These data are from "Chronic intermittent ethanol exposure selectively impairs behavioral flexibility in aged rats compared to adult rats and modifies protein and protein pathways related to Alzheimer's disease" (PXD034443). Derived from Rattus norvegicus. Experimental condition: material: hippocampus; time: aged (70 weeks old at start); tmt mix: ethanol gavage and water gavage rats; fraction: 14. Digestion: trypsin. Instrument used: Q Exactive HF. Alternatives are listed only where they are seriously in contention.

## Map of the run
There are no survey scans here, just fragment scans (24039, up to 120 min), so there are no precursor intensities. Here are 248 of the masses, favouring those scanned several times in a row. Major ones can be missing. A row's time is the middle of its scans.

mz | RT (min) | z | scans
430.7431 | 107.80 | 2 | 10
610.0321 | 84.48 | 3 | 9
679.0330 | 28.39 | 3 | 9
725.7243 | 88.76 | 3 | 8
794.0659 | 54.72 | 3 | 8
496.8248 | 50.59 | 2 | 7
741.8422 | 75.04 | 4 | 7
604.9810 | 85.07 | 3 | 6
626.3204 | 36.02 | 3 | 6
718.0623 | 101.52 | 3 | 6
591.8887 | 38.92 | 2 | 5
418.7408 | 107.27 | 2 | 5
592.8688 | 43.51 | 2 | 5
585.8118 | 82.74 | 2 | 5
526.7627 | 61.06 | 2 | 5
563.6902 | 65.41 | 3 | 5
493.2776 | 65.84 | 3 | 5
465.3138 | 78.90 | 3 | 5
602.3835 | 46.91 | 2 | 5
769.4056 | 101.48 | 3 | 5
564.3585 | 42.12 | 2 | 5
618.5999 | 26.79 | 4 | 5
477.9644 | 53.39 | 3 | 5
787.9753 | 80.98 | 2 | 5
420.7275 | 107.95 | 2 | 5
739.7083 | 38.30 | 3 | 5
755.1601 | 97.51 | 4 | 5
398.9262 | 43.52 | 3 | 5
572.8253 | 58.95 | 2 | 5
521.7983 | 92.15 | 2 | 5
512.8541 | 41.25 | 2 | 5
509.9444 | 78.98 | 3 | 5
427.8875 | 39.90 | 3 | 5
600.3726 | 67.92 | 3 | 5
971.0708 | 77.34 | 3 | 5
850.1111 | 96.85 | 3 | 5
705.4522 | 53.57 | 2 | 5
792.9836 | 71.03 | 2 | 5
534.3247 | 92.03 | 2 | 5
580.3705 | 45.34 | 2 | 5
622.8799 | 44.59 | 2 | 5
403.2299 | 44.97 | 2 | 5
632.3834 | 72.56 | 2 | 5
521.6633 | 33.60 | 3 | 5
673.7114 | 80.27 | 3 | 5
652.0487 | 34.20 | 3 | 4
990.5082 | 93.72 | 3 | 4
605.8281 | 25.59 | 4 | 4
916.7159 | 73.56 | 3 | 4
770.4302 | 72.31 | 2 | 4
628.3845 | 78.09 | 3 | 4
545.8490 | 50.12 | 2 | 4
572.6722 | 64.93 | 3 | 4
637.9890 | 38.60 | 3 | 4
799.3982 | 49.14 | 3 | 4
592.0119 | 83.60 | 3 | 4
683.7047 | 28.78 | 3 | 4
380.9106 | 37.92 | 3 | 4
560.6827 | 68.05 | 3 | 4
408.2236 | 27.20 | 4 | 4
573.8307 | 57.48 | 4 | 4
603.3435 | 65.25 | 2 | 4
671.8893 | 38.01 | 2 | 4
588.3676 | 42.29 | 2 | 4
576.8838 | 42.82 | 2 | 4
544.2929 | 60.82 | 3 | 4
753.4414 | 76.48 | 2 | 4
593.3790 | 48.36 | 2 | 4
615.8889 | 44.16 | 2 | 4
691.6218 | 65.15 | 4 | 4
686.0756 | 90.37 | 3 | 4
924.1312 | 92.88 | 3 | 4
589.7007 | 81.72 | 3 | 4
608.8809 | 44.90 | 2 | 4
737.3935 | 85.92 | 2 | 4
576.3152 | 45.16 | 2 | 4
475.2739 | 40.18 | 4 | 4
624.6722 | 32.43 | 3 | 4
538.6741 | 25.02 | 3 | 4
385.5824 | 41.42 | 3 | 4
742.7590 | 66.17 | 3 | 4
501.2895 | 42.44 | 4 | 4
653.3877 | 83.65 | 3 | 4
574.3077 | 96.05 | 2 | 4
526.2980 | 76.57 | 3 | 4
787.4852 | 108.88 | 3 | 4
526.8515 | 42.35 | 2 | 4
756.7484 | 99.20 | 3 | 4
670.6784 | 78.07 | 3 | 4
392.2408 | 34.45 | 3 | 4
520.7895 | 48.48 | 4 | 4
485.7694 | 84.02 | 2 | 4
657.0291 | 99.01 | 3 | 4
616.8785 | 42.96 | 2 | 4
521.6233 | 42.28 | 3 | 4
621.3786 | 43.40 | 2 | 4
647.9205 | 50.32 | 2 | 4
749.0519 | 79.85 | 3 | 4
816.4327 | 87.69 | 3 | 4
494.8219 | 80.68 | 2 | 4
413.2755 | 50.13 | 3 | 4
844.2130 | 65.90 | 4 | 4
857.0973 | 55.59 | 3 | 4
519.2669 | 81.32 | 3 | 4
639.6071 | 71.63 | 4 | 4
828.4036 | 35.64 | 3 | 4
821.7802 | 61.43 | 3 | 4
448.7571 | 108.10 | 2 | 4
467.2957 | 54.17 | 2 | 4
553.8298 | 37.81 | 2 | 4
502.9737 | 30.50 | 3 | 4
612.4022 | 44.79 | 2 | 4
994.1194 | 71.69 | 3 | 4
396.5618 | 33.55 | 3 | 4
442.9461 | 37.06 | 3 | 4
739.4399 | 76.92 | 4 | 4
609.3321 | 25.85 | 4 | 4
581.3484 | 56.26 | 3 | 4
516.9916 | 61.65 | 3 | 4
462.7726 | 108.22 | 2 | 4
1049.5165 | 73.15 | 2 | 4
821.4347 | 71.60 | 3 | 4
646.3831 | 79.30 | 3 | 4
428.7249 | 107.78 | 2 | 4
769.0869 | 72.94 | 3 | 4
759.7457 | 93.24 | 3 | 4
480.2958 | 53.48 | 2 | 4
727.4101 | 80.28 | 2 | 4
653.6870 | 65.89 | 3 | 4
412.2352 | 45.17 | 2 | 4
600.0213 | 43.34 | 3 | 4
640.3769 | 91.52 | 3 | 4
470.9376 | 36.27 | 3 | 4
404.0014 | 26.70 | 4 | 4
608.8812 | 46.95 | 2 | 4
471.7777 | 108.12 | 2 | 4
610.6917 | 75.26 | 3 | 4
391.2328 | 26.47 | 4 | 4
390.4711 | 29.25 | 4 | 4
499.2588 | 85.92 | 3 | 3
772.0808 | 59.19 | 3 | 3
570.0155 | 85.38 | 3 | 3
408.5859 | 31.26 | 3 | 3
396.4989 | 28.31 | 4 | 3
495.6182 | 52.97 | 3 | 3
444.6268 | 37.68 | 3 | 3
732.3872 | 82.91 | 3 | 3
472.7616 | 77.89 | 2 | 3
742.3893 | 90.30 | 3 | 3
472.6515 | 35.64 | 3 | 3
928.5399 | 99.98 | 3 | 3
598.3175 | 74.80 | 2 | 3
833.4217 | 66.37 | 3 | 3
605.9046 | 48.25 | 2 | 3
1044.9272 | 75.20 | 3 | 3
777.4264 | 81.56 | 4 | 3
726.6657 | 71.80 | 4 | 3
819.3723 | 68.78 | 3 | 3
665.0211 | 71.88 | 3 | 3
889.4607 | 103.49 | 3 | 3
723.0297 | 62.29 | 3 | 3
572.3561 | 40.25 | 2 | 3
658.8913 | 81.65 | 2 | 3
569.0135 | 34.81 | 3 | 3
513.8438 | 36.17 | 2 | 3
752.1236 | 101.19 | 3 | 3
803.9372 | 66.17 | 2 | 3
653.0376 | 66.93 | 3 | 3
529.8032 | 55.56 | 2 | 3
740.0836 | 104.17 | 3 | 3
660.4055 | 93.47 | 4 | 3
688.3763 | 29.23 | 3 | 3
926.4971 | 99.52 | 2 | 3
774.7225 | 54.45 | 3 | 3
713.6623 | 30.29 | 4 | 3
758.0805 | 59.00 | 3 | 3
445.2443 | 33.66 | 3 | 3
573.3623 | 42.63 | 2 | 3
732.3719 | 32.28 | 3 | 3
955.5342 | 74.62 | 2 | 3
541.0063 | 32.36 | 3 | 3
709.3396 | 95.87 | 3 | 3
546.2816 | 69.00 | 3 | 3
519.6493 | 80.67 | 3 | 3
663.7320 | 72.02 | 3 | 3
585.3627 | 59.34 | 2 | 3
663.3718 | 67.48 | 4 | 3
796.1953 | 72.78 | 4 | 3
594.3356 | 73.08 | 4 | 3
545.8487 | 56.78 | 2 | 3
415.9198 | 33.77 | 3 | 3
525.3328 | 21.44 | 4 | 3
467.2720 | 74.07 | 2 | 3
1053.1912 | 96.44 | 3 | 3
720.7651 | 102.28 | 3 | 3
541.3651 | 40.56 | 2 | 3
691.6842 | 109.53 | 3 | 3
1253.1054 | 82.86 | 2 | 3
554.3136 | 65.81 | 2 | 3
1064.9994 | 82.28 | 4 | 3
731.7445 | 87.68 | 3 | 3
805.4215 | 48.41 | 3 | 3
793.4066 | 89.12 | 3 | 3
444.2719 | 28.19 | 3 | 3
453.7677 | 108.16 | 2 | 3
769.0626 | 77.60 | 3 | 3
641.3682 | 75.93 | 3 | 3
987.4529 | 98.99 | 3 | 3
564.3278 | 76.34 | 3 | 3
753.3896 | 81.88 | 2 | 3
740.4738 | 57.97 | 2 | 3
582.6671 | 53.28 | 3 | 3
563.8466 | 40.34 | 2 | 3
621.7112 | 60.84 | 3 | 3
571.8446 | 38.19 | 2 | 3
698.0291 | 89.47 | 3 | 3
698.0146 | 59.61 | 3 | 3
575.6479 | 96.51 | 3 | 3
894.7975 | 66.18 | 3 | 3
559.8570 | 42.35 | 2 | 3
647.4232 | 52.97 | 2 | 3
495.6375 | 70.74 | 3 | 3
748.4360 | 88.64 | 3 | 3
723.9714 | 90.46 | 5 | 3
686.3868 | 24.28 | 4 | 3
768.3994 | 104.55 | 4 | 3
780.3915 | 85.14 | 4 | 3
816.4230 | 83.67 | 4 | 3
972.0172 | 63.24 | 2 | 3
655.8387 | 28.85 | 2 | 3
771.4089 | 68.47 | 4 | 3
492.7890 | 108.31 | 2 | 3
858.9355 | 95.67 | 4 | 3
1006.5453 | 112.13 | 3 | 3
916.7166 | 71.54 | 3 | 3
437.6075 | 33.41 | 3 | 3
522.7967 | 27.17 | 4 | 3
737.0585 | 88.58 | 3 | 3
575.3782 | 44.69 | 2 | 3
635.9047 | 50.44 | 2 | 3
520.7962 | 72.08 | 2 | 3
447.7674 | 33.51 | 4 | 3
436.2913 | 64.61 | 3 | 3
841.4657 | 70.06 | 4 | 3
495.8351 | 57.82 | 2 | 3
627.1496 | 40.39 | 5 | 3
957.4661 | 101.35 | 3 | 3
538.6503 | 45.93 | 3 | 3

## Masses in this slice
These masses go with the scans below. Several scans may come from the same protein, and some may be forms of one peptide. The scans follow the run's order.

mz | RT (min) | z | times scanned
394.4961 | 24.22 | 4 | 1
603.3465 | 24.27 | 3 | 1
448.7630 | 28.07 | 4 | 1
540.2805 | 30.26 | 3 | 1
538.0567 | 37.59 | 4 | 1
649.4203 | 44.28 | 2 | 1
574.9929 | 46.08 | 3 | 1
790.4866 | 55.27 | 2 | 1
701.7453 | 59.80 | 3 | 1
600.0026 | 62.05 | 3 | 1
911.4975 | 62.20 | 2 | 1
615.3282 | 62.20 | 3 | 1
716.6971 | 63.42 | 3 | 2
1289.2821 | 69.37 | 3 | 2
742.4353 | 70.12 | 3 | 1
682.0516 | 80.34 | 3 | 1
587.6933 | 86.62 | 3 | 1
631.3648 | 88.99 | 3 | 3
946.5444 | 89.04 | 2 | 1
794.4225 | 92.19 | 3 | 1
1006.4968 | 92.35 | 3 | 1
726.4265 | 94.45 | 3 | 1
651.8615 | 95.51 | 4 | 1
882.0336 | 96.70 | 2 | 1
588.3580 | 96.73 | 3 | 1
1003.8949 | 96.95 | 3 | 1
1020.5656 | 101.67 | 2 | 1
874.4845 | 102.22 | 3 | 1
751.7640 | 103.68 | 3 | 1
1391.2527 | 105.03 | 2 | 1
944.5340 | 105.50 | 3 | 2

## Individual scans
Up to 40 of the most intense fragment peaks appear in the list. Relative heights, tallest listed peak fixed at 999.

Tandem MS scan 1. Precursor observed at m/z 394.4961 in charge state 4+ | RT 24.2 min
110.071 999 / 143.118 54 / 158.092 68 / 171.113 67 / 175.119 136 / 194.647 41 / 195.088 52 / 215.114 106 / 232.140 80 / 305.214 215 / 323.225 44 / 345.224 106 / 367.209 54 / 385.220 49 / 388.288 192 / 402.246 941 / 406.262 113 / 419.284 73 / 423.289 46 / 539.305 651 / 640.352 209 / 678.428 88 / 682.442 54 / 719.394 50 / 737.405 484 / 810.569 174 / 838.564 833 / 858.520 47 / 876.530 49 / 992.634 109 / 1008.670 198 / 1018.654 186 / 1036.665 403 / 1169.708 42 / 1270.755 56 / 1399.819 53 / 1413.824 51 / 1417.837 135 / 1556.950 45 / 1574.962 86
Candidate sequences: {"[+304.2071]-TK[+304.2071]PTHGIGR": "99%"}
Marked peaks: 110.071 imm(H) | 143.118 internal GI-CO | 158.092 y1-NH3 | 171.113 internal GI | 175.119 y1 | 195.088 internal HG | 215.114 y2-NH3 | 232.140 y2 | 305.214 tag ion | 345.224 y3 | 385.220 y4-NH3 | 402.246 y4 | 406.262 b1 | 539.305 y5 | 640.352 y6 | 719.394 y7-H2O | 737.405 y7 | 810.569 a2 | 838.564 b2 | 1008.670 a4 | 1018.654 b4-H2O | 1036.665 b4 | 1169.708 y8 | 1574.962 precursor

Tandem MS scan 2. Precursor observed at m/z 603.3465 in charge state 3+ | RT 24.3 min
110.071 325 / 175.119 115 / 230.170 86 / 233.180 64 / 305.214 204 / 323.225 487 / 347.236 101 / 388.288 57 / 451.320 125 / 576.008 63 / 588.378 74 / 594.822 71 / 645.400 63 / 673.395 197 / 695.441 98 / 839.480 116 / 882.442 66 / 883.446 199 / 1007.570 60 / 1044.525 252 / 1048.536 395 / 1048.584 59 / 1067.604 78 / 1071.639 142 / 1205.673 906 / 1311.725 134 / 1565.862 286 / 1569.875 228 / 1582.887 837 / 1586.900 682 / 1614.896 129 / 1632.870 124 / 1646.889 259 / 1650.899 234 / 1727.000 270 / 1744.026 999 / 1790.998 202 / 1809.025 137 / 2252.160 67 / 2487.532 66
Candidate sequences: {"[+304.2071]-RPDM[+15.9949]HRPFK[+304.2071]": "90%"}
Marked peaks: 110.071 imm(H) | 305.214 tag ion | 451.320 y1 | 645.400 a3 | 673.395 b3 | 695.441 y3 | 1071.639 y6-CH4SO

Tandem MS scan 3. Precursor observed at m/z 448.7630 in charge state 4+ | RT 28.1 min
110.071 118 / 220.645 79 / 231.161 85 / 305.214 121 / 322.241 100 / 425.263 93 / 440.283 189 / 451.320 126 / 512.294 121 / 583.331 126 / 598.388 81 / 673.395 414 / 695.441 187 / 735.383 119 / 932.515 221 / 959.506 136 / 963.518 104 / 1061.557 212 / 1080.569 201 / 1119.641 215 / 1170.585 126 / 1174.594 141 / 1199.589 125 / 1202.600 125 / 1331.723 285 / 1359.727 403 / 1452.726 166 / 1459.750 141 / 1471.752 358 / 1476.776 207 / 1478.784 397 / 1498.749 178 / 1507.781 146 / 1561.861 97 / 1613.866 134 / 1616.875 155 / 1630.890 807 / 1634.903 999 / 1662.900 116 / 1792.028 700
Compared with scan 2, the neutral mass is about 15.99 Da lighter. Recurring here: that scan's b3, y1 and y3.
Candidate sequences: {"[+304.2071]-RPDMHRPFK[+304.2071]": "99%"}
Marked peaks: 110.071 imm(H) | 231.161 b1 2+ | 305.214 tag ion | 451.320 y1 | 598.388 y2 | 673.395 b3 | 695.441 y3 | 1080.569 b6-NH3 | 1119.641 y6 | 1331.723 y8 | 1792.028 precursor

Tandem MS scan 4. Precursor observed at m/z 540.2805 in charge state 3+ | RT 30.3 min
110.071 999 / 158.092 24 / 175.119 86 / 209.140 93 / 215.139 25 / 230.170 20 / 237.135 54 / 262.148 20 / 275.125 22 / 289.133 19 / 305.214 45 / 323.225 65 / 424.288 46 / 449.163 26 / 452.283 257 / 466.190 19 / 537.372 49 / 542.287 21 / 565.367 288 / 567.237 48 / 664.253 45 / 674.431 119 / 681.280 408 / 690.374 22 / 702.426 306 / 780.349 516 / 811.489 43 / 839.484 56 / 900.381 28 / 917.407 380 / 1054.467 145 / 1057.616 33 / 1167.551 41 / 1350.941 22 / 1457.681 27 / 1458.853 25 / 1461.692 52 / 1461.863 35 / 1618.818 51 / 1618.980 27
Candidate sequences: {"[+304.2071]-FIHHVNTC[+57.0215]MR": "99%"}
Marked peaks: 110.071 imm(H) | 158.092 y1-NH3 | 175.119 y1 | 209.140 internal HV-CO | 237.135 internal HV | 275.125 internal HH | 289.133 y2-NH3 | 305.214 tag ion | 424.288 a1 | 449.163 y3-NH3 | 452.283 b1 | 466.190 y3 | 537.372 a2 | 565.367 b2 | 567.237 y4 | 664.253 y5-NH3 | 674.431 a3 | 681.280 y5 | 702.426 b3 | 780.349 y6 | 811.489 a4 | 839.484 b4 | 900.381 y7-NH3 | 917.407 y7 | 1054.467 y8 | 1167.551 y9 | 1618.818 precursor

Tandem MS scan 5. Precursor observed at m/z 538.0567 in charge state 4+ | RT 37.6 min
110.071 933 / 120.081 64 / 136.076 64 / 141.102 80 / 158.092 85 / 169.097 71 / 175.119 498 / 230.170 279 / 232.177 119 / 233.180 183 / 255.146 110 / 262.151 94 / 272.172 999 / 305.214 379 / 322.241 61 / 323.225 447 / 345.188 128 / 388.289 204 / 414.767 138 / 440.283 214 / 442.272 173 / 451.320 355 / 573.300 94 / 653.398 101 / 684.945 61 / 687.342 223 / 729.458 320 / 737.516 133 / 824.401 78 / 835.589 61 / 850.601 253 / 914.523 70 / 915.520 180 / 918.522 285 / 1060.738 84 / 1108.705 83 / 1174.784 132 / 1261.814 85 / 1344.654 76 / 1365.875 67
Candidate sequences: {"[+304.2071]-K[+304.2071]IPLNSHNLDM[+15.9949]SR": "99%"}
Marked peaks: 110.071 imm(H) | 158.092 y1-NH3 | 175.119 y1 | 262.151 y2 | 305.214 tag ion | 345.188 y3-CH4SO | 573.300 y5-CH4SO | 687.342 y6-CH4SO | 737.516 b1 | 824.401 y7-CH4SO | 850.601 b2 | 1060.738 b4 | 1174.784 b5 | 1261.814 b6

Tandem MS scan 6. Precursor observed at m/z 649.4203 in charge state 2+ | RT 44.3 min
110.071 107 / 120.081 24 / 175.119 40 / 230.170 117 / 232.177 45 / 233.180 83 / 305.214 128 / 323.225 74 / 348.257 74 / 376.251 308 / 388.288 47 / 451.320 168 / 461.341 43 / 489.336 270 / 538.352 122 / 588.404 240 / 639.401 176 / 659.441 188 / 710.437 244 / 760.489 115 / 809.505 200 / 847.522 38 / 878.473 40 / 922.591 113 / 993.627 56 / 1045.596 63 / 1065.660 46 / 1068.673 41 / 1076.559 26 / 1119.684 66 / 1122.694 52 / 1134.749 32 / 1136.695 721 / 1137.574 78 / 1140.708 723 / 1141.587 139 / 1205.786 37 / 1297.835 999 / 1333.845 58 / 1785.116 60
Candidate sequences: {"[+304.2071]-AIVATSK[+304.2071]": "99%"}
Marked peaks: 305.214 tag ion | 348.257 a1 | 376.251 b1 | 451.320 y1 | 461.341 a2 | 489.336 b2 | 538.352 y2 | 588.404 b3 | 639.401 y3 | 659.441 b4 | 710.437 y4 | 760.489 b5 | 809.505 y5 | 847.522 b6 | 922.591 y6 | 1297.835 precursor

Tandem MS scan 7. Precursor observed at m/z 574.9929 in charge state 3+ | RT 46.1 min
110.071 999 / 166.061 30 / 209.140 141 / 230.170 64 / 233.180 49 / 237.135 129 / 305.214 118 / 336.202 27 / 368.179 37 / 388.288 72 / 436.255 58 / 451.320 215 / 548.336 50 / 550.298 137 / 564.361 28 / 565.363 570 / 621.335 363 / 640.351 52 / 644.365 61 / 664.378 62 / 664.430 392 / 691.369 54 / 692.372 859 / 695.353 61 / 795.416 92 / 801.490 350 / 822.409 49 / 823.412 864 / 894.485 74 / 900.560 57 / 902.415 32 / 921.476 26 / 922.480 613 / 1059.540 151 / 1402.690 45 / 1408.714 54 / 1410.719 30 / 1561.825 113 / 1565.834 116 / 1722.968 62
Candidate sequences: {"[+304.2071]-MNAAMVHVNK[+304.2071]": "99%"}
Marked peaks: 110.071 imm(H) | 209.140 internal VH-CO | 237.135 internal VH | 305.214 tag ion | 336.202 internal VHV | 436.255 b1 | 451.320 y1 | 548.336 y2-NH3 | 550.298 b2 | 565.363 y2 | 621.335 b3 | 644.365 y9 2+ | 664.378 a4 | 664.430 y3 | 692.372 b4 | 795.416 a5 | 801.490 y4 | 823.412 b5 | 894.485 a6 | 900.560 y5 | 922.480 b6 | 1059.540 b7 | 1722.968 precursor

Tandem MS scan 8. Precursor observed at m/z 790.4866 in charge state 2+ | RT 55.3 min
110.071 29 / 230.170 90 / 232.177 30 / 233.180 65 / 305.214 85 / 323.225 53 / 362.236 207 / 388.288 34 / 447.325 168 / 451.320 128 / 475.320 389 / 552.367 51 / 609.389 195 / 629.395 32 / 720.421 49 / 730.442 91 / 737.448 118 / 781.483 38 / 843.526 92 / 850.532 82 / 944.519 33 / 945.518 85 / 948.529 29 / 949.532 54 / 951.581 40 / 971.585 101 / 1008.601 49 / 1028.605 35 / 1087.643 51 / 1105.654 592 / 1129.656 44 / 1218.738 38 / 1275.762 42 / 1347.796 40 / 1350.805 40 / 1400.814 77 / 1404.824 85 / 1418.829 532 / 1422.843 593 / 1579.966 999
Candidate sequences: {"[+304.2071]-GLPGTLQGTK[+304.2071]": "99%"}
Marked peaks: 305.214 tag ion | 362.236 b1 | 447.325 a2 | 451.320 y1 | 475.320 b2 | 552.367 y2 | 609.389 y3 | 629.395 b4 | 720.421 y4-NH3 | 730.442 b5 | 737.448 y4 | 781.483 precursor-H2O 2+ | 843.526 b6 | 850.532 y5 | 951.581 y6 | 971.585 b7 | 1008.601 y7 | 1028.605 b8 | 1087.643 y8-H2O | 1105.654 y8 | 1129.656 b9 | 1218.738 y9 | 1579.966 precursor

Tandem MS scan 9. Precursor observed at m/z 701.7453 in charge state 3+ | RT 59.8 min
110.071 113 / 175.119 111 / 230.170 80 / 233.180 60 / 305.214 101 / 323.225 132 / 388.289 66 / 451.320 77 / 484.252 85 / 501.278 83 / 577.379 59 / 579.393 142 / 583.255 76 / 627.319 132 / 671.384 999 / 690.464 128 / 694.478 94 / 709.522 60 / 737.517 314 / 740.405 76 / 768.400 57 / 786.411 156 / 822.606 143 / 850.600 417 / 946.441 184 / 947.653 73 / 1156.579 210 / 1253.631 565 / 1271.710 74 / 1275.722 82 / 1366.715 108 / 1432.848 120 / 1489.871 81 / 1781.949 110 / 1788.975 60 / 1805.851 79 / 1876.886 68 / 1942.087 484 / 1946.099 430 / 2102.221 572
Candidate sequences: {"[+304.2071]-K[+304.2071]LPPIC[+57.0215]N[+0.9840]GLPTQR": "99%"}
Marked peaks: 175.119 y1 | 305.214 tag ion | 484.252 y4-NH3 | 501.278 y4 | 579.393 b5 2+ | 583.255 internal PPIC[+57.0215]N[+0.9840] | 627.319 y11 2+ | 671.384 y6 | 709.522 a1 | 737.517 b1 | 768.400 y7-H2O | 786.411 y7 | 822.606 a2 | 850.600 b2 | 946.441 y8 | 947.653 b3 | 1156.579 y10 | 1253.631 y11 | 1366.715 y12 | 1432.848 b7 | 1489.871 b8

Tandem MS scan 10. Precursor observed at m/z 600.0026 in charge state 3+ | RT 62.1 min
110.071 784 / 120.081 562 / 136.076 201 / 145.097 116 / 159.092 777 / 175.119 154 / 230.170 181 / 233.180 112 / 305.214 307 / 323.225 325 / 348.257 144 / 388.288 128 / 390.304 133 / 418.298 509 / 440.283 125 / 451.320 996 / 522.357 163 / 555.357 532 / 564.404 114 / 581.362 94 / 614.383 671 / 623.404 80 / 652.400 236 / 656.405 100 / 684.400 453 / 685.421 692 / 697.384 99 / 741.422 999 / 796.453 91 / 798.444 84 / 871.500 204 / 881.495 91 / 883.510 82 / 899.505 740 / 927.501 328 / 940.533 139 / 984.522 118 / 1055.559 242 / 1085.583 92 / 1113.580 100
Candidate sequences: {"[+304.2071]-IHEGWWAYK[+304.2071]": "99%"}
Marked peaks: 110.071 imm(H) | 136.076 imm(Y) | 159.092 imm(W) | 305.214 tag ion | 390.304 a1 | 418.298 b1 | 451.320 y1 | 555.357 b2 | 614.383 y2 | 656.405 a3 | 684.400 b3 | 685.421 y3 | 741.422 b4 | 871.500 y4 | 899.505 precursor 2+ | 927.501 b5 | 1085.583 a6 | 1113.580 b6

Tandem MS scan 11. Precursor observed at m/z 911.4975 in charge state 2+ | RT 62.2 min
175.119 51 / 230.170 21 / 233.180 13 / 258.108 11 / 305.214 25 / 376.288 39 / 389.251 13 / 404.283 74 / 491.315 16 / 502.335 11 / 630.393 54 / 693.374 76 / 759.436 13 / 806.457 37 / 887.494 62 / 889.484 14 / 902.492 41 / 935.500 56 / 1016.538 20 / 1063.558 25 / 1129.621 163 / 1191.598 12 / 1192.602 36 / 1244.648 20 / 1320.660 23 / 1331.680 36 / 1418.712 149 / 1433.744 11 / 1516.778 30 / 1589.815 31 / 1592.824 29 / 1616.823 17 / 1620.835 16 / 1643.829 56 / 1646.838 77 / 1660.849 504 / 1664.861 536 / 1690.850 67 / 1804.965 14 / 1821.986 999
Candidate sequences: {"[+304.2071]-VSSDLEQEQLTIR": "99%"}
Marked peaks: 175.119 y1 | 305.214 tag ion | 376.288 a1 | 389.251 y3 | 404.283 b1 | 491.315 b2 | 502.335 y4 | 630.393 y5 | 693.374 b4 | 759.436 y6 | 806.457 b5 | 887.494 y7 | 902.492 precursor-H2O 2+ | 935.500 b6 | 1016.538 y8 | 1063.558 b7 | 1129.621 y9 | 1192.602 b8 | 1244.648 y10 | 1320.660 b9 | 1331.680 y11 | 1418.712 y12 | 1433.744 b10 | 1516.778 b11-H2O | 1821.986 precursor

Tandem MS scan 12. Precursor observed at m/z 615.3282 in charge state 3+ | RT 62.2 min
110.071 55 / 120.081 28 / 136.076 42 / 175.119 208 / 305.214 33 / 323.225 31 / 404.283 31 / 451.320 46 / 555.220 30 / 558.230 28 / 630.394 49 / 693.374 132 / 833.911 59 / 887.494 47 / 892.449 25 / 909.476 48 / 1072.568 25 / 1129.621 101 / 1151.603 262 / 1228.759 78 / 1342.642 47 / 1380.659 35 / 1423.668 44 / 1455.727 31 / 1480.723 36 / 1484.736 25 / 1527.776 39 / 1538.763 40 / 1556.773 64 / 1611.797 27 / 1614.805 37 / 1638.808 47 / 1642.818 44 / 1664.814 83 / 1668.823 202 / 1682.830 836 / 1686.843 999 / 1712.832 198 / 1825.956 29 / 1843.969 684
Compared with scan 11, the neutral mass is about 21.98 Da heavier. Shared peaks include that scan's b1, b4, y1, y5 and y7. Moved by the same mass: scan 11's b9 to 1342.642, b10 to 1455.727, y9 to 1151.603.
Candidate sequences: {"[+304.2071]-VSSDLEQEQLTIR with a sodium ion in place of a proton (+21.982 Da) (unlocalised)": "90%"}
Marked peaks: 175.119 y1 | 305.214 tag ion | 404.283 b1 | 630.394 y5 | 693.374 b4 | 887.494 y7 | 1151.603 y9 | 1342.642 b9 | 1423.668 y12-NH3 | 1455.727 b10 | 1538.763 b11-H2O | 1556.773 b11 | 1843.969 precursor

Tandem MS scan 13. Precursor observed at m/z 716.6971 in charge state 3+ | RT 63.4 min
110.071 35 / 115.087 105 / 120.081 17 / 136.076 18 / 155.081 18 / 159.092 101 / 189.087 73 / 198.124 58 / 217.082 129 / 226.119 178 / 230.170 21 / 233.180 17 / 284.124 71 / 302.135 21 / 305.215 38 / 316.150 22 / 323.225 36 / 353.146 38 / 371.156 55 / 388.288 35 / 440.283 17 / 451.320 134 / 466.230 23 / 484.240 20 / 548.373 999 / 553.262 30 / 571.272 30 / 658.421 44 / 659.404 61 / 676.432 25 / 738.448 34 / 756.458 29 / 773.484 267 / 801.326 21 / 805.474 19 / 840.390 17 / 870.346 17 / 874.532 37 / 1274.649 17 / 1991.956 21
Candidate sequences: {"SEVDSPGESLSWTPQPK[+304.2071]": "99%"}
Marked peaks: 155.081 internal PG | 159.092 imm(W) | 189.087 a2 | 198.124 internal PQ-CO | 217.082 b2 | 226.119 internal PQ | 284.124 internal PGE | 302.135 internal VDS | 305.215 tag ion | 316.150 b3 | 371.156 internal SPGE | 451.320 y1 | 484.240 internal PGESL | 548.373 y2 | 571.272 internal PGESLS | 658.421 y3-H2O | 659.404 y3-NH3 | 676.432 y3 | 756.458 y4-NH3 | 773.484 y4 | 801.326 b8 | 870.346 b9-H2O | 874.532 y5

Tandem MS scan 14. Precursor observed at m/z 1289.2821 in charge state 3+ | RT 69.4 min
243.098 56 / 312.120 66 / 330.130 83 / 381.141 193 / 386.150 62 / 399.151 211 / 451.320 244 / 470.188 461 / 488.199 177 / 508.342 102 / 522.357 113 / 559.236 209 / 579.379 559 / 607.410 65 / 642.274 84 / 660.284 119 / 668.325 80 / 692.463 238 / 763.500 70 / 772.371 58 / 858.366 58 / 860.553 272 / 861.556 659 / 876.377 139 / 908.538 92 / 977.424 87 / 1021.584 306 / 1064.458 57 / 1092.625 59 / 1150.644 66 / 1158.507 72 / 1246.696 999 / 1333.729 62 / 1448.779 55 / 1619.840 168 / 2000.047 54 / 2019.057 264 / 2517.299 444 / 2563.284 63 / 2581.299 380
Candidate sequences: {"[+42.0106]-AESSAATQSPSVSSSSSGAEPSTLGGGGGSPGAC[+57.0215]PALGAK[+304.2071]": "90%"}
Marked peaks: 243.098 b2 | 312.120 b3-H2O | 330.130 b3 | 386.150 internal PGAC[+57.0215] | 399.151 b4-H2O | 451.320 y1 | 470.188 b5-H2O | 488.199 b5 | 522.357 y2 | 559.236 b6 | 579.379 y3 | 642.274 b7-H2O | 660.284 b7 | 692.463 y4 | 763.500 y5 | 860.553 y6

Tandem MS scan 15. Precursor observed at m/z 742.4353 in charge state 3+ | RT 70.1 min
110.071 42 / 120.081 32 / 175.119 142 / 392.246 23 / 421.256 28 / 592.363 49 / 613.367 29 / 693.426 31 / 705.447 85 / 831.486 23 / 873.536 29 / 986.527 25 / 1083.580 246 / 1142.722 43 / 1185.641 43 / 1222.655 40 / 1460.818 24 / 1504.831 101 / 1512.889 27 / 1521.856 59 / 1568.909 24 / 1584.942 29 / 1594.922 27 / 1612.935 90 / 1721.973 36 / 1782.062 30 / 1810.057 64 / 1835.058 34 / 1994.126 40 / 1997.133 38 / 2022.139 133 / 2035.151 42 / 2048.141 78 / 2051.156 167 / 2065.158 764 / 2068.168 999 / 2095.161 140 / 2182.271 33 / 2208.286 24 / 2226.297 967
Candidate sequences: {"[+304.2071]-SLSLPALRPSGAGTPVLER": "90%"}
Marked peaks: 175.119 y1 | 392.246 b1 | 592.363 b3 | 613.367 y5 | 705.447 b4 | 873.536 b6 | 986.527 y10 | 1083.580 y11 | 1142.722 b8 | 1222.655 y12-NH3 | 1584.942 a14 | 1594.922 b14-H2O | 1612.935 b14

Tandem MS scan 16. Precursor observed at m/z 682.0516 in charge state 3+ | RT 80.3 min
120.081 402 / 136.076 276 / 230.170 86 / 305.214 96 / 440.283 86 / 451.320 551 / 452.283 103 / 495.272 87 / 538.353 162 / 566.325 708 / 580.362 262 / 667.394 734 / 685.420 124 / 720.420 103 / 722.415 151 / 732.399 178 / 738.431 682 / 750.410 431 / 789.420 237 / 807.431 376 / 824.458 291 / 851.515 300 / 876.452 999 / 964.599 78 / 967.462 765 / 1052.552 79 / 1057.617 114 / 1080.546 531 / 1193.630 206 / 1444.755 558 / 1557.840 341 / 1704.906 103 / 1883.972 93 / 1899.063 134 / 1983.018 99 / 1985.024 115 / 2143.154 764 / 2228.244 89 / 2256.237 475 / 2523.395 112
Candidate sequences: {"[+304.2071]-FNPSGC[+57.0215]LLLASEK[+304.2071]": "99%"}
Marked peaks: 120.081 imm(F) | 305.214 tag ion | 451.320 y1 | 452.283 b1 | 566.325 b2 | 580.362 y2 | 667.394 y3 | 720.420 y4-H2O | 722.415 a4 | 732.399 b4-H2O | 738.431 y4 | 750.410 b4 | 789.420 b5-H2O | 807.431 b5 | 851.515 y5 | 964.599 y6 | 967.462 b6 | 1052.552 a7 | 1080.546 b7 | 1193.630 b8

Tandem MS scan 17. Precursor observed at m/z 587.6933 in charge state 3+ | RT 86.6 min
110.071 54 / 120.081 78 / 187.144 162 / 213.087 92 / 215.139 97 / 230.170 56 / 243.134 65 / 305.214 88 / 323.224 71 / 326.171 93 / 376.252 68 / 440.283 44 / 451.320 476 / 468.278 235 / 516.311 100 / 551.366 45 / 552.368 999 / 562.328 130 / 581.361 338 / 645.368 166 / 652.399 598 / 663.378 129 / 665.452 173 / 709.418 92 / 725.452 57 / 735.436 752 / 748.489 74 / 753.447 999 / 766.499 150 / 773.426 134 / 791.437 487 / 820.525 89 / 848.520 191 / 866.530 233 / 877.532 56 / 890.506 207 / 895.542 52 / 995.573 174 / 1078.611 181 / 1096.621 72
Candidate sequences: {"[+304.2071]-YLATLETLTK[+304.2071]": "99%"}
Marked peaks: 187.144 internal TL-CO | 215.139 internal TL | 243.134 internal LE | 305.214 tag ion | 440.283 a1 | 451.320 y1 | 468.278 b1 | 552.368 y2 | 581.361 b2 | 652.399 b3 | 665.452 y3 | 725.452 a4 | 735.436 b4-H2O | 748.489 y4-H2O | 753.447 b4 | 766.499 y4 | 848.520 b5-H2O | 866.530 b5 | 877.532 y5-H2O | 895.542 y5 | 995.573 b6 | 1078.611 b7-H2O | 1096.621 b7

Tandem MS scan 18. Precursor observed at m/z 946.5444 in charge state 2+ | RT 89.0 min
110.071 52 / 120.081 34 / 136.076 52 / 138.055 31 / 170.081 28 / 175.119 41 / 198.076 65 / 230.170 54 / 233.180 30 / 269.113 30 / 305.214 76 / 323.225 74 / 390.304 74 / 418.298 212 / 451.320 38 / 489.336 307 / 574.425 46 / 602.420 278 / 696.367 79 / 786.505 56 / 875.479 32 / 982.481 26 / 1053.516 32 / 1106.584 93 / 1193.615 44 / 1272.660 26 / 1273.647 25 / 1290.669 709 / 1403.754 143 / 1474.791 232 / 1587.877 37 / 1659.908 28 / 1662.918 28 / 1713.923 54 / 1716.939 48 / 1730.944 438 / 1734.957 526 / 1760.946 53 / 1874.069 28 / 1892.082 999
Candidate sequences: {"[+304.2071]-LALPSPALEYTLGSR": "99%"}
Marked peaks: 136.076 imm(Y) | 175.119 y1 | 305.214 tag ion | 390.304 a1 | 418.298 b1 | 489.336 b2 | 574.425 a3 | 602.420 b3 | 696.367 y6 | 786.505 b5 | 1106.584 y10 | 1193.615 y11 | 1272.660 y12-H2O | 1273.647 y12-NH3 | 1290.669 y12 | 1403.754 y13 | 1474.791 y14 | 1892.082 precursor

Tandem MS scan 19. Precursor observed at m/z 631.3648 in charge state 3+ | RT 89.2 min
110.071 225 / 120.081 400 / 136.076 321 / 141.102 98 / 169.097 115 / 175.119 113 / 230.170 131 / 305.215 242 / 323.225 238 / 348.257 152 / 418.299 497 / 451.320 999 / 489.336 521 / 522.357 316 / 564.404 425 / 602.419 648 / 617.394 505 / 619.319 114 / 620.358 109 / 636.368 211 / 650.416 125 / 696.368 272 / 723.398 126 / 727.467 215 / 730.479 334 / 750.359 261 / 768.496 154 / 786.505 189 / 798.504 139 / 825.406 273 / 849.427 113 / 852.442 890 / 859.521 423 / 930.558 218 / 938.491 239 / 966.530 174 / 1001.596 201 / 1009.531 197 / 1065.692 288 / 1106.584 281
The same neutral mass as scan 18, at another charge and at about the same time. The peaks in common include that scan's b1, b2, b3, b5, y1, y6 and y10.
Candidate sequences: {"[+304.2071]-LALPSPALEYTLGSR": "99%"}
Marked peaks: 136.076 imm(Y) | 175.119 y1 | 305.215 tag ion | 418.299 b1 | 489.336 b2 | 602.419 b3 | 696.368 y6 | 768.496 b5-H2O | 786.505 b5 | 825.406 y7 | 938.491 y8 | 1009.531 y9 | 1106.584 y10

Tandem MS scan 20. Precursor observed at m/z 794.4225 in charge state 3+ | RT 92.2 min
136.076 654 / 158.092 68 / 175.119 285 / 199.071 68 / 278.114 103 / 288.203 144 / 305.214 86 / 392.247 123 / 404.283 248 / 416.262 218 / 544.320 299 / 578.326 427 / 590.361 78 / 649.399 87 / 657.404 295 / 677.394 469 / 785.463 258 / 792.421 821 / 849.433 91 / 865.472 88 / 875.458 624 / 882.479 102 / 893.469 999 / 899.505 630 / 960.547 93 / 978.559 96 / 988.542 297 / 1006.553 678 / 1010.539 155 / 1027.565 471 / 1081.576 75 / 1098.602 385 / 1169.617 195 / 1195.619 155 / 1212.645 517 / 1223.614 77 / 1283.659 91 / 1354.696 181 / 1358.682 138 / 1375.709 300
Candidate sequences: {"[+304.2071]-SWVDTLYNAQNQLQQLR": "99%"}
Marked peaks: 136.076 imm(Y) | 158.092 y1-NH3 | 175.119 y1 | 278.114 internal YN | 288.203 y2 | 305.214 tag ion | 392.247 b1 | 416.262 y3 | 544.320 y4 | 578.326 b2 | 649.399 a3 | 657.404 y5 | 677.394 b3 | 785.463 y6 | 792.421 b4 | 865.472 a5 | 875.458 b5-H2O | 882.479 y7-NH3 | 893.469 b5 | 899.505 y7 | 978.559 a6 | 988.542 b6-H2O | 1006.553 b6 | 1010.539 y8-NH3 | 1027.565 y8 | 1081.576 y9-NH3 | 1098.602 y9 | 1169.617 b7 | 1195.619 y10-NH3 | 1212.645 y10 | 1283.659 b8 | 1354.696 b9 | 1358.682 y11-NH3 | 1375.709 y11

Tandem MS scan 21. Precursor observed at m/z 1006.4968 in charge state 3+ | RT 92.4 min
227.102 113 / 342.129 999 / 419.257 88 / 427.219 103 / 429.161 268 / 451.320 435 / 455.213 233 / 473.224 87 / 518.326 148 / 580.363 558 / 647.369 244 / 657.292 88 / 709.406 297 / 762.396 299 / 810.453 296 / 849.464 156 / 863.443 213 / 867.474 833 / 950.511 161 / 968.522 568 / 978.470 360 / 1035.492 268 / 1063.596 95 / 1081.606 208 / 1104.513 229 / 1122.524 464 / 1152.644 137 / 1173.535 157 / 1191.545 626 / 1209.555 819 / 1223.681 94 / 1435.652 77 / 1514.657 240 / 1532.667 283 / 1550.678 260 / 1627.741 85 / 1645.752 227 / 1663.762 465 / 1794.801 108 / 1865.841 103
Candidate sequences: {"[+304.2071]-NVEDTDGSSPEDLMAALTGTEEK[+304.2071]": "99%"}
Marked peaks: 227.102 internal PE | 342.129 internal PED | 419.257 b1 | 429.161 internal SPED | 451.320 y1 | 455.213 internal PEDL | 518.326 b2 | 580.363 y2 | 647.369 b3 | 657.292 internal PEDLMA | 709.406 y3 | 762.396 b4 | 810.453 y4 | 849.464 y5-H2O | 863.443 b5 | 867.474 y5 | 950.511 y6-H2O | 968.522 y6 | 978.470 b6 | 1035.492 b7 | 1063.596 y7-H2O | 1081.606 y7 | 1104.513 b8-H2O | 1122.524 b8 | 1152.644 y8 | 1191.545 b9-H2O | 1209.555 b9 | 1223.681 y9 | 1435.652 b11 | 1532.667 b12-H2O | 1550.678 b12 | 1645.752 b13-H2O | 1663.762 b13 | 1794.801 b14 | 1865.841 b15

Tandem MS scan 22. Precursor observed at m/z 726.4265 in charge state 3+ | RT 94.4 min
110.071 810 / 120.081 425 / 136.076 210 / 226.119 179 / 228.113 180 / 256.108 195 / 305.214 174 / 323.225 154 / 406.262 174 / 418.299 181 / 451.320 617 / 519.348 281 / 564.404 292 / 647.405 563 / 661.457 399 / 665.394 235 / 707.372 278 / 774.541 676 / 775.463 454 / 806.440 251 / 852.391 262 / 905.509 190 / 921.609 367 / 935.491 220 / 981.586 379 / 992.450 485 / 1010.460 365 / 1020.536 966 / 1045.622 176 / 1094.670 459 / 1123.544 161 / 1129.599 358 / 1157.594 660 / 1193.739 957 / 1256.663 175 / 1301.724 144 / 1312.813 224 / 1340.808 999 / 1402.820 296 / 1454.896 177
Candidate sequences: {"[+304.2071]-LC[+57.0215]EVVDHVFPLLK[+304.2071]": "98%"}
Marked peaks: 110.071 imm(H) | 120.081 imm(F) | 305.214 tag ion | 418.299 b1 | 451.320 y1 | 564.404 y2 | 707.372 b3 | 774.541 y4 | 806.440 b4 | 905.509 b5 | 921.609 y5 | 1020.536 b6 | 1129.599 a7 | 1157.594 b7 | 1256.663 b8

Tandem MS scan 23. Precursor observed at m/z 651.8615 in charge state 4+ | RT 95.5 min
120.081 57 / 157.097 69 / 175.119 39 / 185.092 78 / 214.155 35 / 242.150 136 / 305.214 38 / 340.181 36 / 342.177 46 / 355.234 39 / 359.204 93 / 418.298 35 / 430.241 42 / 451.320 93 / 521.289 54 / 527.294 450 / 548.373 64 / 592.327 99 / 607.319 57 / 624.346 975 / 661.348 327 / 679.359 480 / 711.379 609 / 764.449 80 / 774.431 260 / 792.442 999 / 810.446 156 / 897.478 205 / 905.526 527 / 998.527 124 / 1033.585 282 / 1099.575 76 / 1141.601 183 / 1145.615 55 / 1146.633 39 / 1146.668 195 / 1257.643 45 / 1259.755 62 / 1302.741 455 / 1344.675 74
Candidate sequences: {"[+304.2071]-SEASLLQLLSGTTTSVSPPAPSR with an M+1 precursor": "99%"}
Marked peaks: 157.097 internal SP-CO | 175.119 y1 | 185.092 internal SP | 214.155 internal LQ-CO | 242.150 internal LQ | 305.214 tag ion | 342.177 y3-NH3 | 355.234 internal LLQ | 359.204 y3 | 430.241 y4 | 521.289 b2 | 527.294 y5 | 592.327 b3 | 607.319 y6-NH3 | 624.346 y6 | 661.348 b4-H2O | 679.359 b4 | 711.379 y7 | 764.449 a5 | 774.431 b5-H2O | 792.442 b5 | 810.446 y8 | 897.478 y9 | 905.526 b6 | 998.527 y10 | 1033.585 b7 | 1099.575 y11 | 1146.668 b8 | 1257.643 y13 | 1259.755 b9 | 1344.675 y14

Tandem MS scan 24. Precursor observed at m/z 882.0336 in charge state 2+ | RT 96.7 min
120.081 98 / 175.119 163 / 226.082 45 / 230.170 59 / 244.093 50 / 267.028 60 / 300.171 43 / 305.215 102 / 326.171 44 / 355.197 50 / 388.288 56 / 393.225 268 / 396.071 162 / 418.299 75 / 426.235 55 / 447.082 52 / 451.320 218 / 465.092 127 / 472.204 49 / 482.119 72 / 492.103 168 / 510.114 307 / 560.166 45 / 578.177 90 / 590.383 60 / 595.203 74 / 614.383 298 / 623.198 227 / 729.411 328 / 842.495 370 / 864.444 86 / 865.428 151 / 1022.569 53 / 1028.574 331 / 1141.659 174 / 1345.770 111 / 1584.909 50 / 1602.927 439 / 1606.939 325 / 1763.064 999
Candidate sequences: {"[+304.2071]-LSTSESLILQLVR": "70%", "another sequence or form": "30%"}
Marked peaks: 175.119 y1 | 305.215 tag ion | 418.299 b1 | 1022.569 b7 | 1345.770 y12 | 1763.064 precursor

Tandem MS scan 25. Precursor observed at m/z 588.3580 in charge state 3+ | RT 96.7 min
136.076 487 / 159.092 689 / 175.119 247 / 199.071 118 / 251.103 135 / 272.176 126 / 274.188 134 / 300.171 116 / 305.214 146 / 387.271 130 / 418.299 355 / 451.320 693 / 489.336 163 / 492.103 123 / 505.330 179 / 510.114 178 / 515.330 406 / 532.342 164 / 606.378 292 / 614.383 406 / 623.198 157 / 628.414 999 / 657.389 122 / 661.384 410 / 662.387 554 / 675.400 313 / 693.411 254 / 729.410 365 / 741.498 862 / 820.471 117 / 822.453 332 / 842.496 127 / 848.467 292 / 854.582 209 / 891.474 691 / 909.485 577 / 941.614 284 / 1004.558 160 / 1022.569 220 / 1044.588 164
Candidate sequences: {"[+304.2071]-LSTSESLILQLVR": "99%"}
Marked peaks: 175.119 y1 | 274.188 y2 | 305.214 tag ion | 387.271 y3 | 418.299 b1 | 505.330 b2 | 515.330 y4 | 606.378 b3 | 628.414 y5 | 675.400 b4-H2O | 693.411 b4 | 741.498 y6 | 822.453 b5 | 854.582 y7 | 891.474 b6-H2O | 909.485 b6 | 941.614 y8 | 1004.558 b7-H2O | 1022.569 b7

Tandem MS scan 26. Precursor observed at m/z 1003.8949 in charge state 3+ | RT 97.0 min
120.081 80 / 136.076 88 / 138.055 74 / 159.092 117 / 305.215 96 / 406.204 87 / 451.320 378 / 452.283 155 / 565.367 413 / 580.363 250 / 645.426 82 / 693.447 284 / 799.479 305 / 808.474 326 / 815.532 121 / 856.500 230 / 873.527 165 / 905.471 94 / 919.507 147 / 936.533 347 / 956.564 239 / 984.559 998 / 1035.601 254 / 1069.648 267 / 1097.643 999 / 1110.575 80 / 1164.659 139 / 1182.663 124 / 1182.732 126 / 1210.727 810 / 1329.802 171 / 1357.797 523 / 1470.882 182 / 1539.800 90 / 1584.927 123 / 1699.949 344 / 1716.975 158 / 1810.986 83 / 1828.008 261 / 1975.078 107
Candidate sequences: {"[+304.2071]-FLPHGQLLFLNDQFVQDLEK[+304.2071]": "99%"}
Marked peaks: 120.081 imm(F) | 305.215 tag ion | 451.320 y1 | 452.283 b1 | 565.367 b2 | 580.363 y2 | 693.447 y3 | 799.479 b4 | 808.474 y4 | 856.500 b5 | 919.507 y5-NH3 | 936.533 y5 | 956.564 a6 | 984.559 b6 | 1035.601 y6 | 1069.648 a7 | 1097.643 b7 | 1164.659 y7-H2O | 1182.663 y7 | 1182.732 a8 | 1210.727 b8 | 1329.802 a9 | 1357.797 b9 | 1470.882 b10 | 1539.800 y10 | 1584.927 b11 | 1699.949 b12 | 1810.986 b13-NH3 | 1828.008 b13 | 1975.078 b14

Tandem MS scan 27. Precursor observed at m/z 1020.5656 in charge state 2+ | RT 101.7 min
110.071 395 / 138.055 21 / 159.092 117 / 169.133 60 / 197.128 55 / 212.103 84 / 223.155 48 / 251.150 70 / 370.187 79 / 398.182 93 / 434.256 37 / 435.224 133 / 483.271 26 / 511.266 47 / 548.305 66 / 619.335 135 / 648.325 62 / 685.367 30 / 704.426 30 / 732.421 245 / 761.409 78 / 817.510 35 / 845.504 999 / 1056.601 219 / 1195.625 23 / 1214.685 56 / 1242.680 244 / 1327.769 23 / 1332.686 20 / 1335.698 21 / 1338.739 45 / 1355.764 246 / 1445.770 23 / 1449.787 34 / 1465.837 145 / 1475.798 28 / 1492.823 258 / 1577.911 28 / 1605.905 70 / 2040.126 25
Candidate sequences: {"[+304.2071]-ENALLPNWLHLPVGY": "99%"}
Marked peaks: 110.071 imm(H) | 159.092 imm(W) | 169.133 internal PV-CO | 197.128 internal PV | 212.103 internal PN | 223.155 internal LH-CO | 251.150 internal LH | 398.182 internal PNW | 434.256 b1 | 435.224 y4 | 511.266 internal LPNW | 548.305 b2 | 619.335 b3 | 648.325 internal PNWLH | 685.367 y6 | 704.426 a4 | 732.421 b4 | 761.409 internal PNWLHL | 817.510 a5 | 845.504 b5 | 1056.601 b7 | 1195.625 y10 | 1214.685 a8 | 1242.680 b8 | 1327.769 a9 | 1338.739 b9-NH3 | 1355.764 b9 | 1475.798 b10-NH3 | 1492.823 b10 | 1577.911 a11 | 1605.905 b11 | 2040.126 precursor

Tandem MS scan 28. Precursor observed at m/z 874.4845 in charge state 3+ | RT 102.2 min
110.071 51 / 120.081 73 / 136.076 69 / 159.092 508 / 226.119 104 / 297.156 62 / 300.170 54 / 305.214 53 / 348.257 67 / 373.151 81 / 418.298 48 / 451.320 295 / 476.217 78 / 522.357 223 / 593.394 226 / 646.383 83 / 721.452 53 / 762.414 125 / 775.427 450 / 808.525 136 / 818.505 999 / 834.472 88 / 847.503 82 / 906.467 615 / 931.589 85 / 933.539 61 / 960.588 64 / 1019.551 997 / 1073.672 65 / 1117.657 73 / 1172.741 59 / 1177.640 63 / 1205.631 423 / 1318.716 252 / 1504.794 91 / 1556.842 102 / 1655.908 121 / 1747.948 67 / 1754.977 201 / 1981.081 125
Candidate sequences: {"[+304.2071]-NNLEMLWLWGELPQAAK[+304.2071]": "99%"}
Marked peaks: 159.092 imm(W) | 226.119 internal PQ | 297.156 internal PQA | 300.170 internal LW | 305.214 tag ion | 373.151 internal WGE | 451.320 y1 | 522.357 y2 | 593.394 y3 | 646.383 b3 | 721.452 y4 | 775.427 b4 | 818.505 y5 | 906.467 b5 | 931.589 y6 | 1019.551 b6 | 1117.657 y8 | 1177.640 a7 | 1205.631 b7 | 1318.716 b8 | 1504.794 b9

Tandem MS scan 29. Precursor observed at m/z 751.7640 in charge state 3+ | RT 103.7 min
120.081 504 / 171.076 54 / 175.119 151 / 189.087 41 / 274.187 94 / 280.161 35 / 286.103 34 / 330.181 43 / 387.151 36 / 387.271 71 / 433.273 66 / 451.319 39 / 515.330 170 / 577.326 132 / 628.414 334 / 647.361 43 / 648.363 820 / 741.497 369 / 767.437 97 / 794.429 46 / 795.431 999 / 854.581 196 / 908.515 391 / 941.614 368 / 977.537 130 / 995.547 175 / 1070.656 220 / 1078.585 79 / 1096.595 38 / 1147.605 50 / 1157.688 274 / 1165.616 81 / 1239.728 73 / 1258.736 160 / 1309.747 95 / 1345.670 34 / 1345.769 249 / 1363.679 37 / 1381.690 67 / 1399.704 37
Against scan 25, the neutral mass is about 490.22 Da heavier. Recurring here: that scan's y1, y2, y3, y4, y5, y6, y7 and y8. Shifted by that mass: that scan's b1 to 908.515 (b6 here), b2 to 995.547 (b7 here), b3 to 1096.595 (b8 here), b6 to 1399.704 (b11 here).
Candidate sequences: {"[+304.2071]-QSGAFLSTSESLILQLVR": "99%"}
Marked peaks: 120.081 imm(F) | 171.076 internal ST-H2O | 175.119 y1 | 189.087 internal ST | 274.187 y2 | 387.271 y3 | 433.273 b1 | 515.330 y4 | 577.326 b3 | 628.414 y5 | 648.363 b4 | 741.497 y6 | 767.437 a5 | 795.431 b5 | 854.581 y7 | 908.515 b6 | 941.614 y8 | 977.537 b7-H2O | 995.547 b7 | 1070.656 y9 | 1078.585 b8-H2O | 1096.595 b8 | 1157.688 y10 | 1165.616 b9-H2O | 1258.736 y11 | 1345.769 y12 | 1381.690 b11-H2O | 1399.704 b11

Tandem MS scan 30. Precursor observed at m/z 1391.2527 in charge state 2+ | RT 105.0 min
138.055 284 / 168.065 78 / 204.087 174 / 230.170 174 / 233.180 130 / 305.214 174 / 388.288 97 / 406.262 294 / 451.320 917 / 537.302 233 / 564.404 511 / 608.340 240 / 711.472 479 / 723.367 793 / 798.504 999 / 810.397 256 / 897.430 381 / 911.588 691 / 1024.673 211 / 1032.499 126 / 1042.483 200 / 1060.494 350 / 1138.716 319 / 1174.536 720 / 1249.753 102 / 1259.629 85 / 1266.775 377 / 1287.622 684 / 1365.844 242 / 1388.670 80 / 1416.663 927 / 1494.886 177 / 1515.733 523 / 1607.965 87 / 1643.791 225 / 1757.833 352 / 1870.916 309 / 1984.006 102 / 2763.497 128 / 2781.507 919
Candidate sequences: {"[+304.2071]-TMADSSYNLEVQNILSFLK[+304.2071]": "99%"}
Marked peaks: 305.214 tag ion | 406.262 b1 | 451.320 y1 | 537.302 b2 | 564.404 y2 | 608.340 b3 | 711.472 y3 | 723.367 b4 | 798.504 y4 | 810.397 b5 | 897.430 b6 | 911.588 y5 | 1024.673 y6 | 1032.499 a7 | 1042.483 b7-H2O | 1060.494 b7 | 1138.716 y7 | 1174.536 b8 | 1249.753 y8-NH3 | 1259.629 a9 | 1266.775 y8 | 1287.622 b9 | 1365.844 y9 | 1388.670 a10 | 1416.663 b10 | 1494.886 y10 | 1515.733 b11 | 1607.965 y11 | 1643.791 b12 | 1757.833 b13 | 1870.916 b14 | 1984.006 b15 | 2781.507 precursor

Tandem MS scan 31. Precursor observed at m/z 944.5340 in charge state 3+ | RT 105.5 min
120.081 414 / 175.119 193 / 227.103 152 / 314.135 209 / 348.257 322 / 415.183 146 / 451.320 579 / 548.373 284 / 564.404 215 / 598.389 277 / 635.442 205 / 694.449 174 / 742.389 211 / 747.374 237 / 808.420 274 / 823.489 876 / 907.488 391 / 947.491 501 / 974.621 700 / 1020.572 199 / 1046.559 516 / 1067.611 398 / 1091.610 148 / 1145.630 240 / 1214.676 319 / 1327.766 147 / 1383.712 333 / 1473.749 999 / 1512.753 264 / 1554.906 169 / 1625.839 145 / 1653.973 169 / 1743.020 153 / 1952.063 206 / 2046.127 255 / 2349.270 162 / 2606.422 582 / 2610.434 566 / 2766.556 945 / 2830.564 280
Candidate sequences: {"[+304.2071]-YILEPFFIQC[+57.0215]EIPELAIK[+304.2071]": "99%"}
Marked peaks: 120.081 imm(F) | 451.320 y1 | 564.404 y2 | 635.442 y3 | 694.449 b3 | 823.489 b4 | 974.621 y6 | 1067.611 b6 | 1214.676 b7 | 1327.766 b8

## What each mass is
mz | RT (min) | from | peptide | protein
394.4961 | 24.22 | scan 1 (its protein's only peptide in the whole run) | [+304.2071]-TK[+304.2071]PTHGIGR | Mrpl48 (rests on one peptide)
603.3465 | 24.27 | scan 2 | [+304.2071]-RPDM[+15.9949]HRPFK[+304.2071] | Slc7a11
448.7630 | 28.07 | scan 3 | [+304.2071]-RPDMHRPFK[+304.2071] | Slc7a11
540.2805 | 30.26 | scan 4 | [+304.2071]-FIHHVNTC[+57.0215]MR | Plekhg5
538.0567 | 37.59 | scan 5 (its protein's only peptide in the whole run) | [+304.2071]-K[+304.2071]IPLNSHNLDM[+15.9949]SR | Ermn (rests on one peptide)
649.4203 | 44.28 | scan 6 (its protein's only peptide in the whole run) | [+304.2071]-AIVATSK[+304.2071] | Pecam1 (rests on one peptide)
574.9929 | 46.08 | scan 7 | [+304.2071]-MNAAMVHVNK[+304.2071] | Rtn3
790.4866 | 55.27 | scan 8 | [+304.2071]-GLPGTLQGTK[+304.2071] | Foxred1
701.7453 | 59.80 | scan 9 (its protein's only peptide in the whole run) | [+304.2071]-K[+304.2071]LPPIC[+57.0215]N[+0.9840]GLPTQR | Tmx2 (rests on one peptide)
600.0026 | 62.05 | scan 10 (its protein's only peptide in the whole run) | [+304.2071]-IHEGWWAYK[+304.2071] | Car10 (rests on one peptide)
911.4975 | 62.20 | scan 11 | [+304.2071]-VSSDLEQEQLTIR | Rtn3
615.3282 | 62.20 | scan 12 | [+304.2071]-VSSDLEQEQLTIR and a sodium ion in place of a proton (+21.982 Da), position not fixed by the fragments | Rtn3
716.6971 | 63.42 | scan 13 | SEVDSPGESLSWTPQPK[+304.2071] | KIAA1671 homolog (A0A8I6AS67)
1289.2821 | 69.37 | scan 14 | [+42.0106]-AESSAATQSPSVSSSSSGAEPSTLGGGGGSPGAC[+57.0215]PALGAK[+304.2071] | Rtn3
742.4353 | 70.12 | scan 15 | [+304.2071]-SLSLPALRPSGAGTPVLER | Plekhg5
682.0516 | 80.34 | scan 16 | [+304.2071]-FNPSGC[+57.0215]LLLASEK[+304.2071] | Foxred1
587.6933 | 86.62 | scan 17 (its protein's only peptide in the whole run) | [+304.2071]-YLATLETLTK[+304.2071] | Jak1 (rests on one peptide)
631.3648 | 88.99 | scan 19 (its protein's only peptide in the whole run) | [+304.2071]-LALPSPALEYTLGSR | Irf2bp1 (rests on one peptide)
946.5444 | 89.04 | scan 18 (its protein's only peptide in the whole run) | [+304.2071]-LALPSPALEYTLGSR | Irf2bp1 (rests on one peptide)
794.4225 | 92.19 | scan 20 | [+304.2071]-SWVDTLYNAQNQLQQLR | Plekhg5
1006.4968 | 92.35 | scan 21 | [+304.2071]-NVEDTDGSSPEDLMAALTGTEEK[+304.2071] | Rtn3
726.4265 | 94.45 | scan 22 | [+304.2071]-LC[+57.0215]EVVDHVFPLLK[+304.2071] | Lpin1
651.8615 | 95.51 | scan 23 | [+304.2071]-SEASLLQLLSGTTTSVSPPAPSR with an M+1 precursor | Plekhg5
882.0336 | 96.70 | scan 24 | [+304.2071]-LSTSESLILQLVR (uncertain) | Isoc2a, if the peptide is right
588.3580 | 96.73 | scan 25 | [+304.2071]-LSTSESLILQLVR | Isoc2a
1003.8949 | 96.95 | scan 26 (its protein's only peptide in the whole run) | [+304.2071]-FLPHGQLLFLNDQFVQDLEK[+304.2071] | Ap5s1 (rests on one peptide)
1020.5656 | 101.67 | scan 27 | [+304.2071]-ENALLPNWLHLPVGY | Fah
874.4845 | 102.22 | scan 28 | [+304.2071]-NNLEMLWLWGELPQAAK[+304.2071] | Lpin1
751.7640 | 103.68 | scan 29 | [+304.2071]-QSGAFLSTSESLILQLVR | Isoc2a
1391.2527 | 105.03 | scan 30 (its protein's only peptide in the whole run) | [+304.2071]-TMADSSYNLEVQNILSFLK[+304.2071] | Fermt2 (rests on one peptide)
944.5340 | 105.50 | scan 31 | [+304.2071]-YILEPFFIQC[+57.0215]EIPELAIK[+304.2071] | Slc7a11

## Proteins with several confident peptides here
- Scans 2, 3 and 31: 2 peptides of Solute carrier family 7 member 11 (Slc7a11, A0ABK0LY33). These scans cover residues 184-201 and 449-457 of its 537 residues.
- Scans 4, 15, 20 and 23: 4 peptides of Pleckstrin homology domain-containing family G member 5 (Plekhg5, Q6RFZ7). These scans cover residues 200-218, 557-566, 710-726 and 905-927 of its 1039 residues.
- Scans 7, 11, 12, 14 and 21: 4 peptides of Reticulon-3 (Rtn3, Q6RJR6). These scans cover residues 2-41, 568-590, 651-663 and 839-848 of its 940 residues.
- Scans 8 and 16: 2 peptides of FAD-dependent oxidoreductase domain-containing protein 1 (Foxred1, A6JYJ8). These scans cover residues 155-167 and 308-317 of its 487 residues.
- Scans 22 and 28: 2 peptides of phosphatidate phosphatase (Lpin1, A6HAS6). These scans cover residues 350-366 and 925-937 of its 973 residues.
- Scans 25 and 29: 2 peptides of Isochorismatase domain containing 2A (Isoc2a, A0A8I6GL72). These scans cover residues 153-170 of its 214 residues. Scan 24 may belong here too.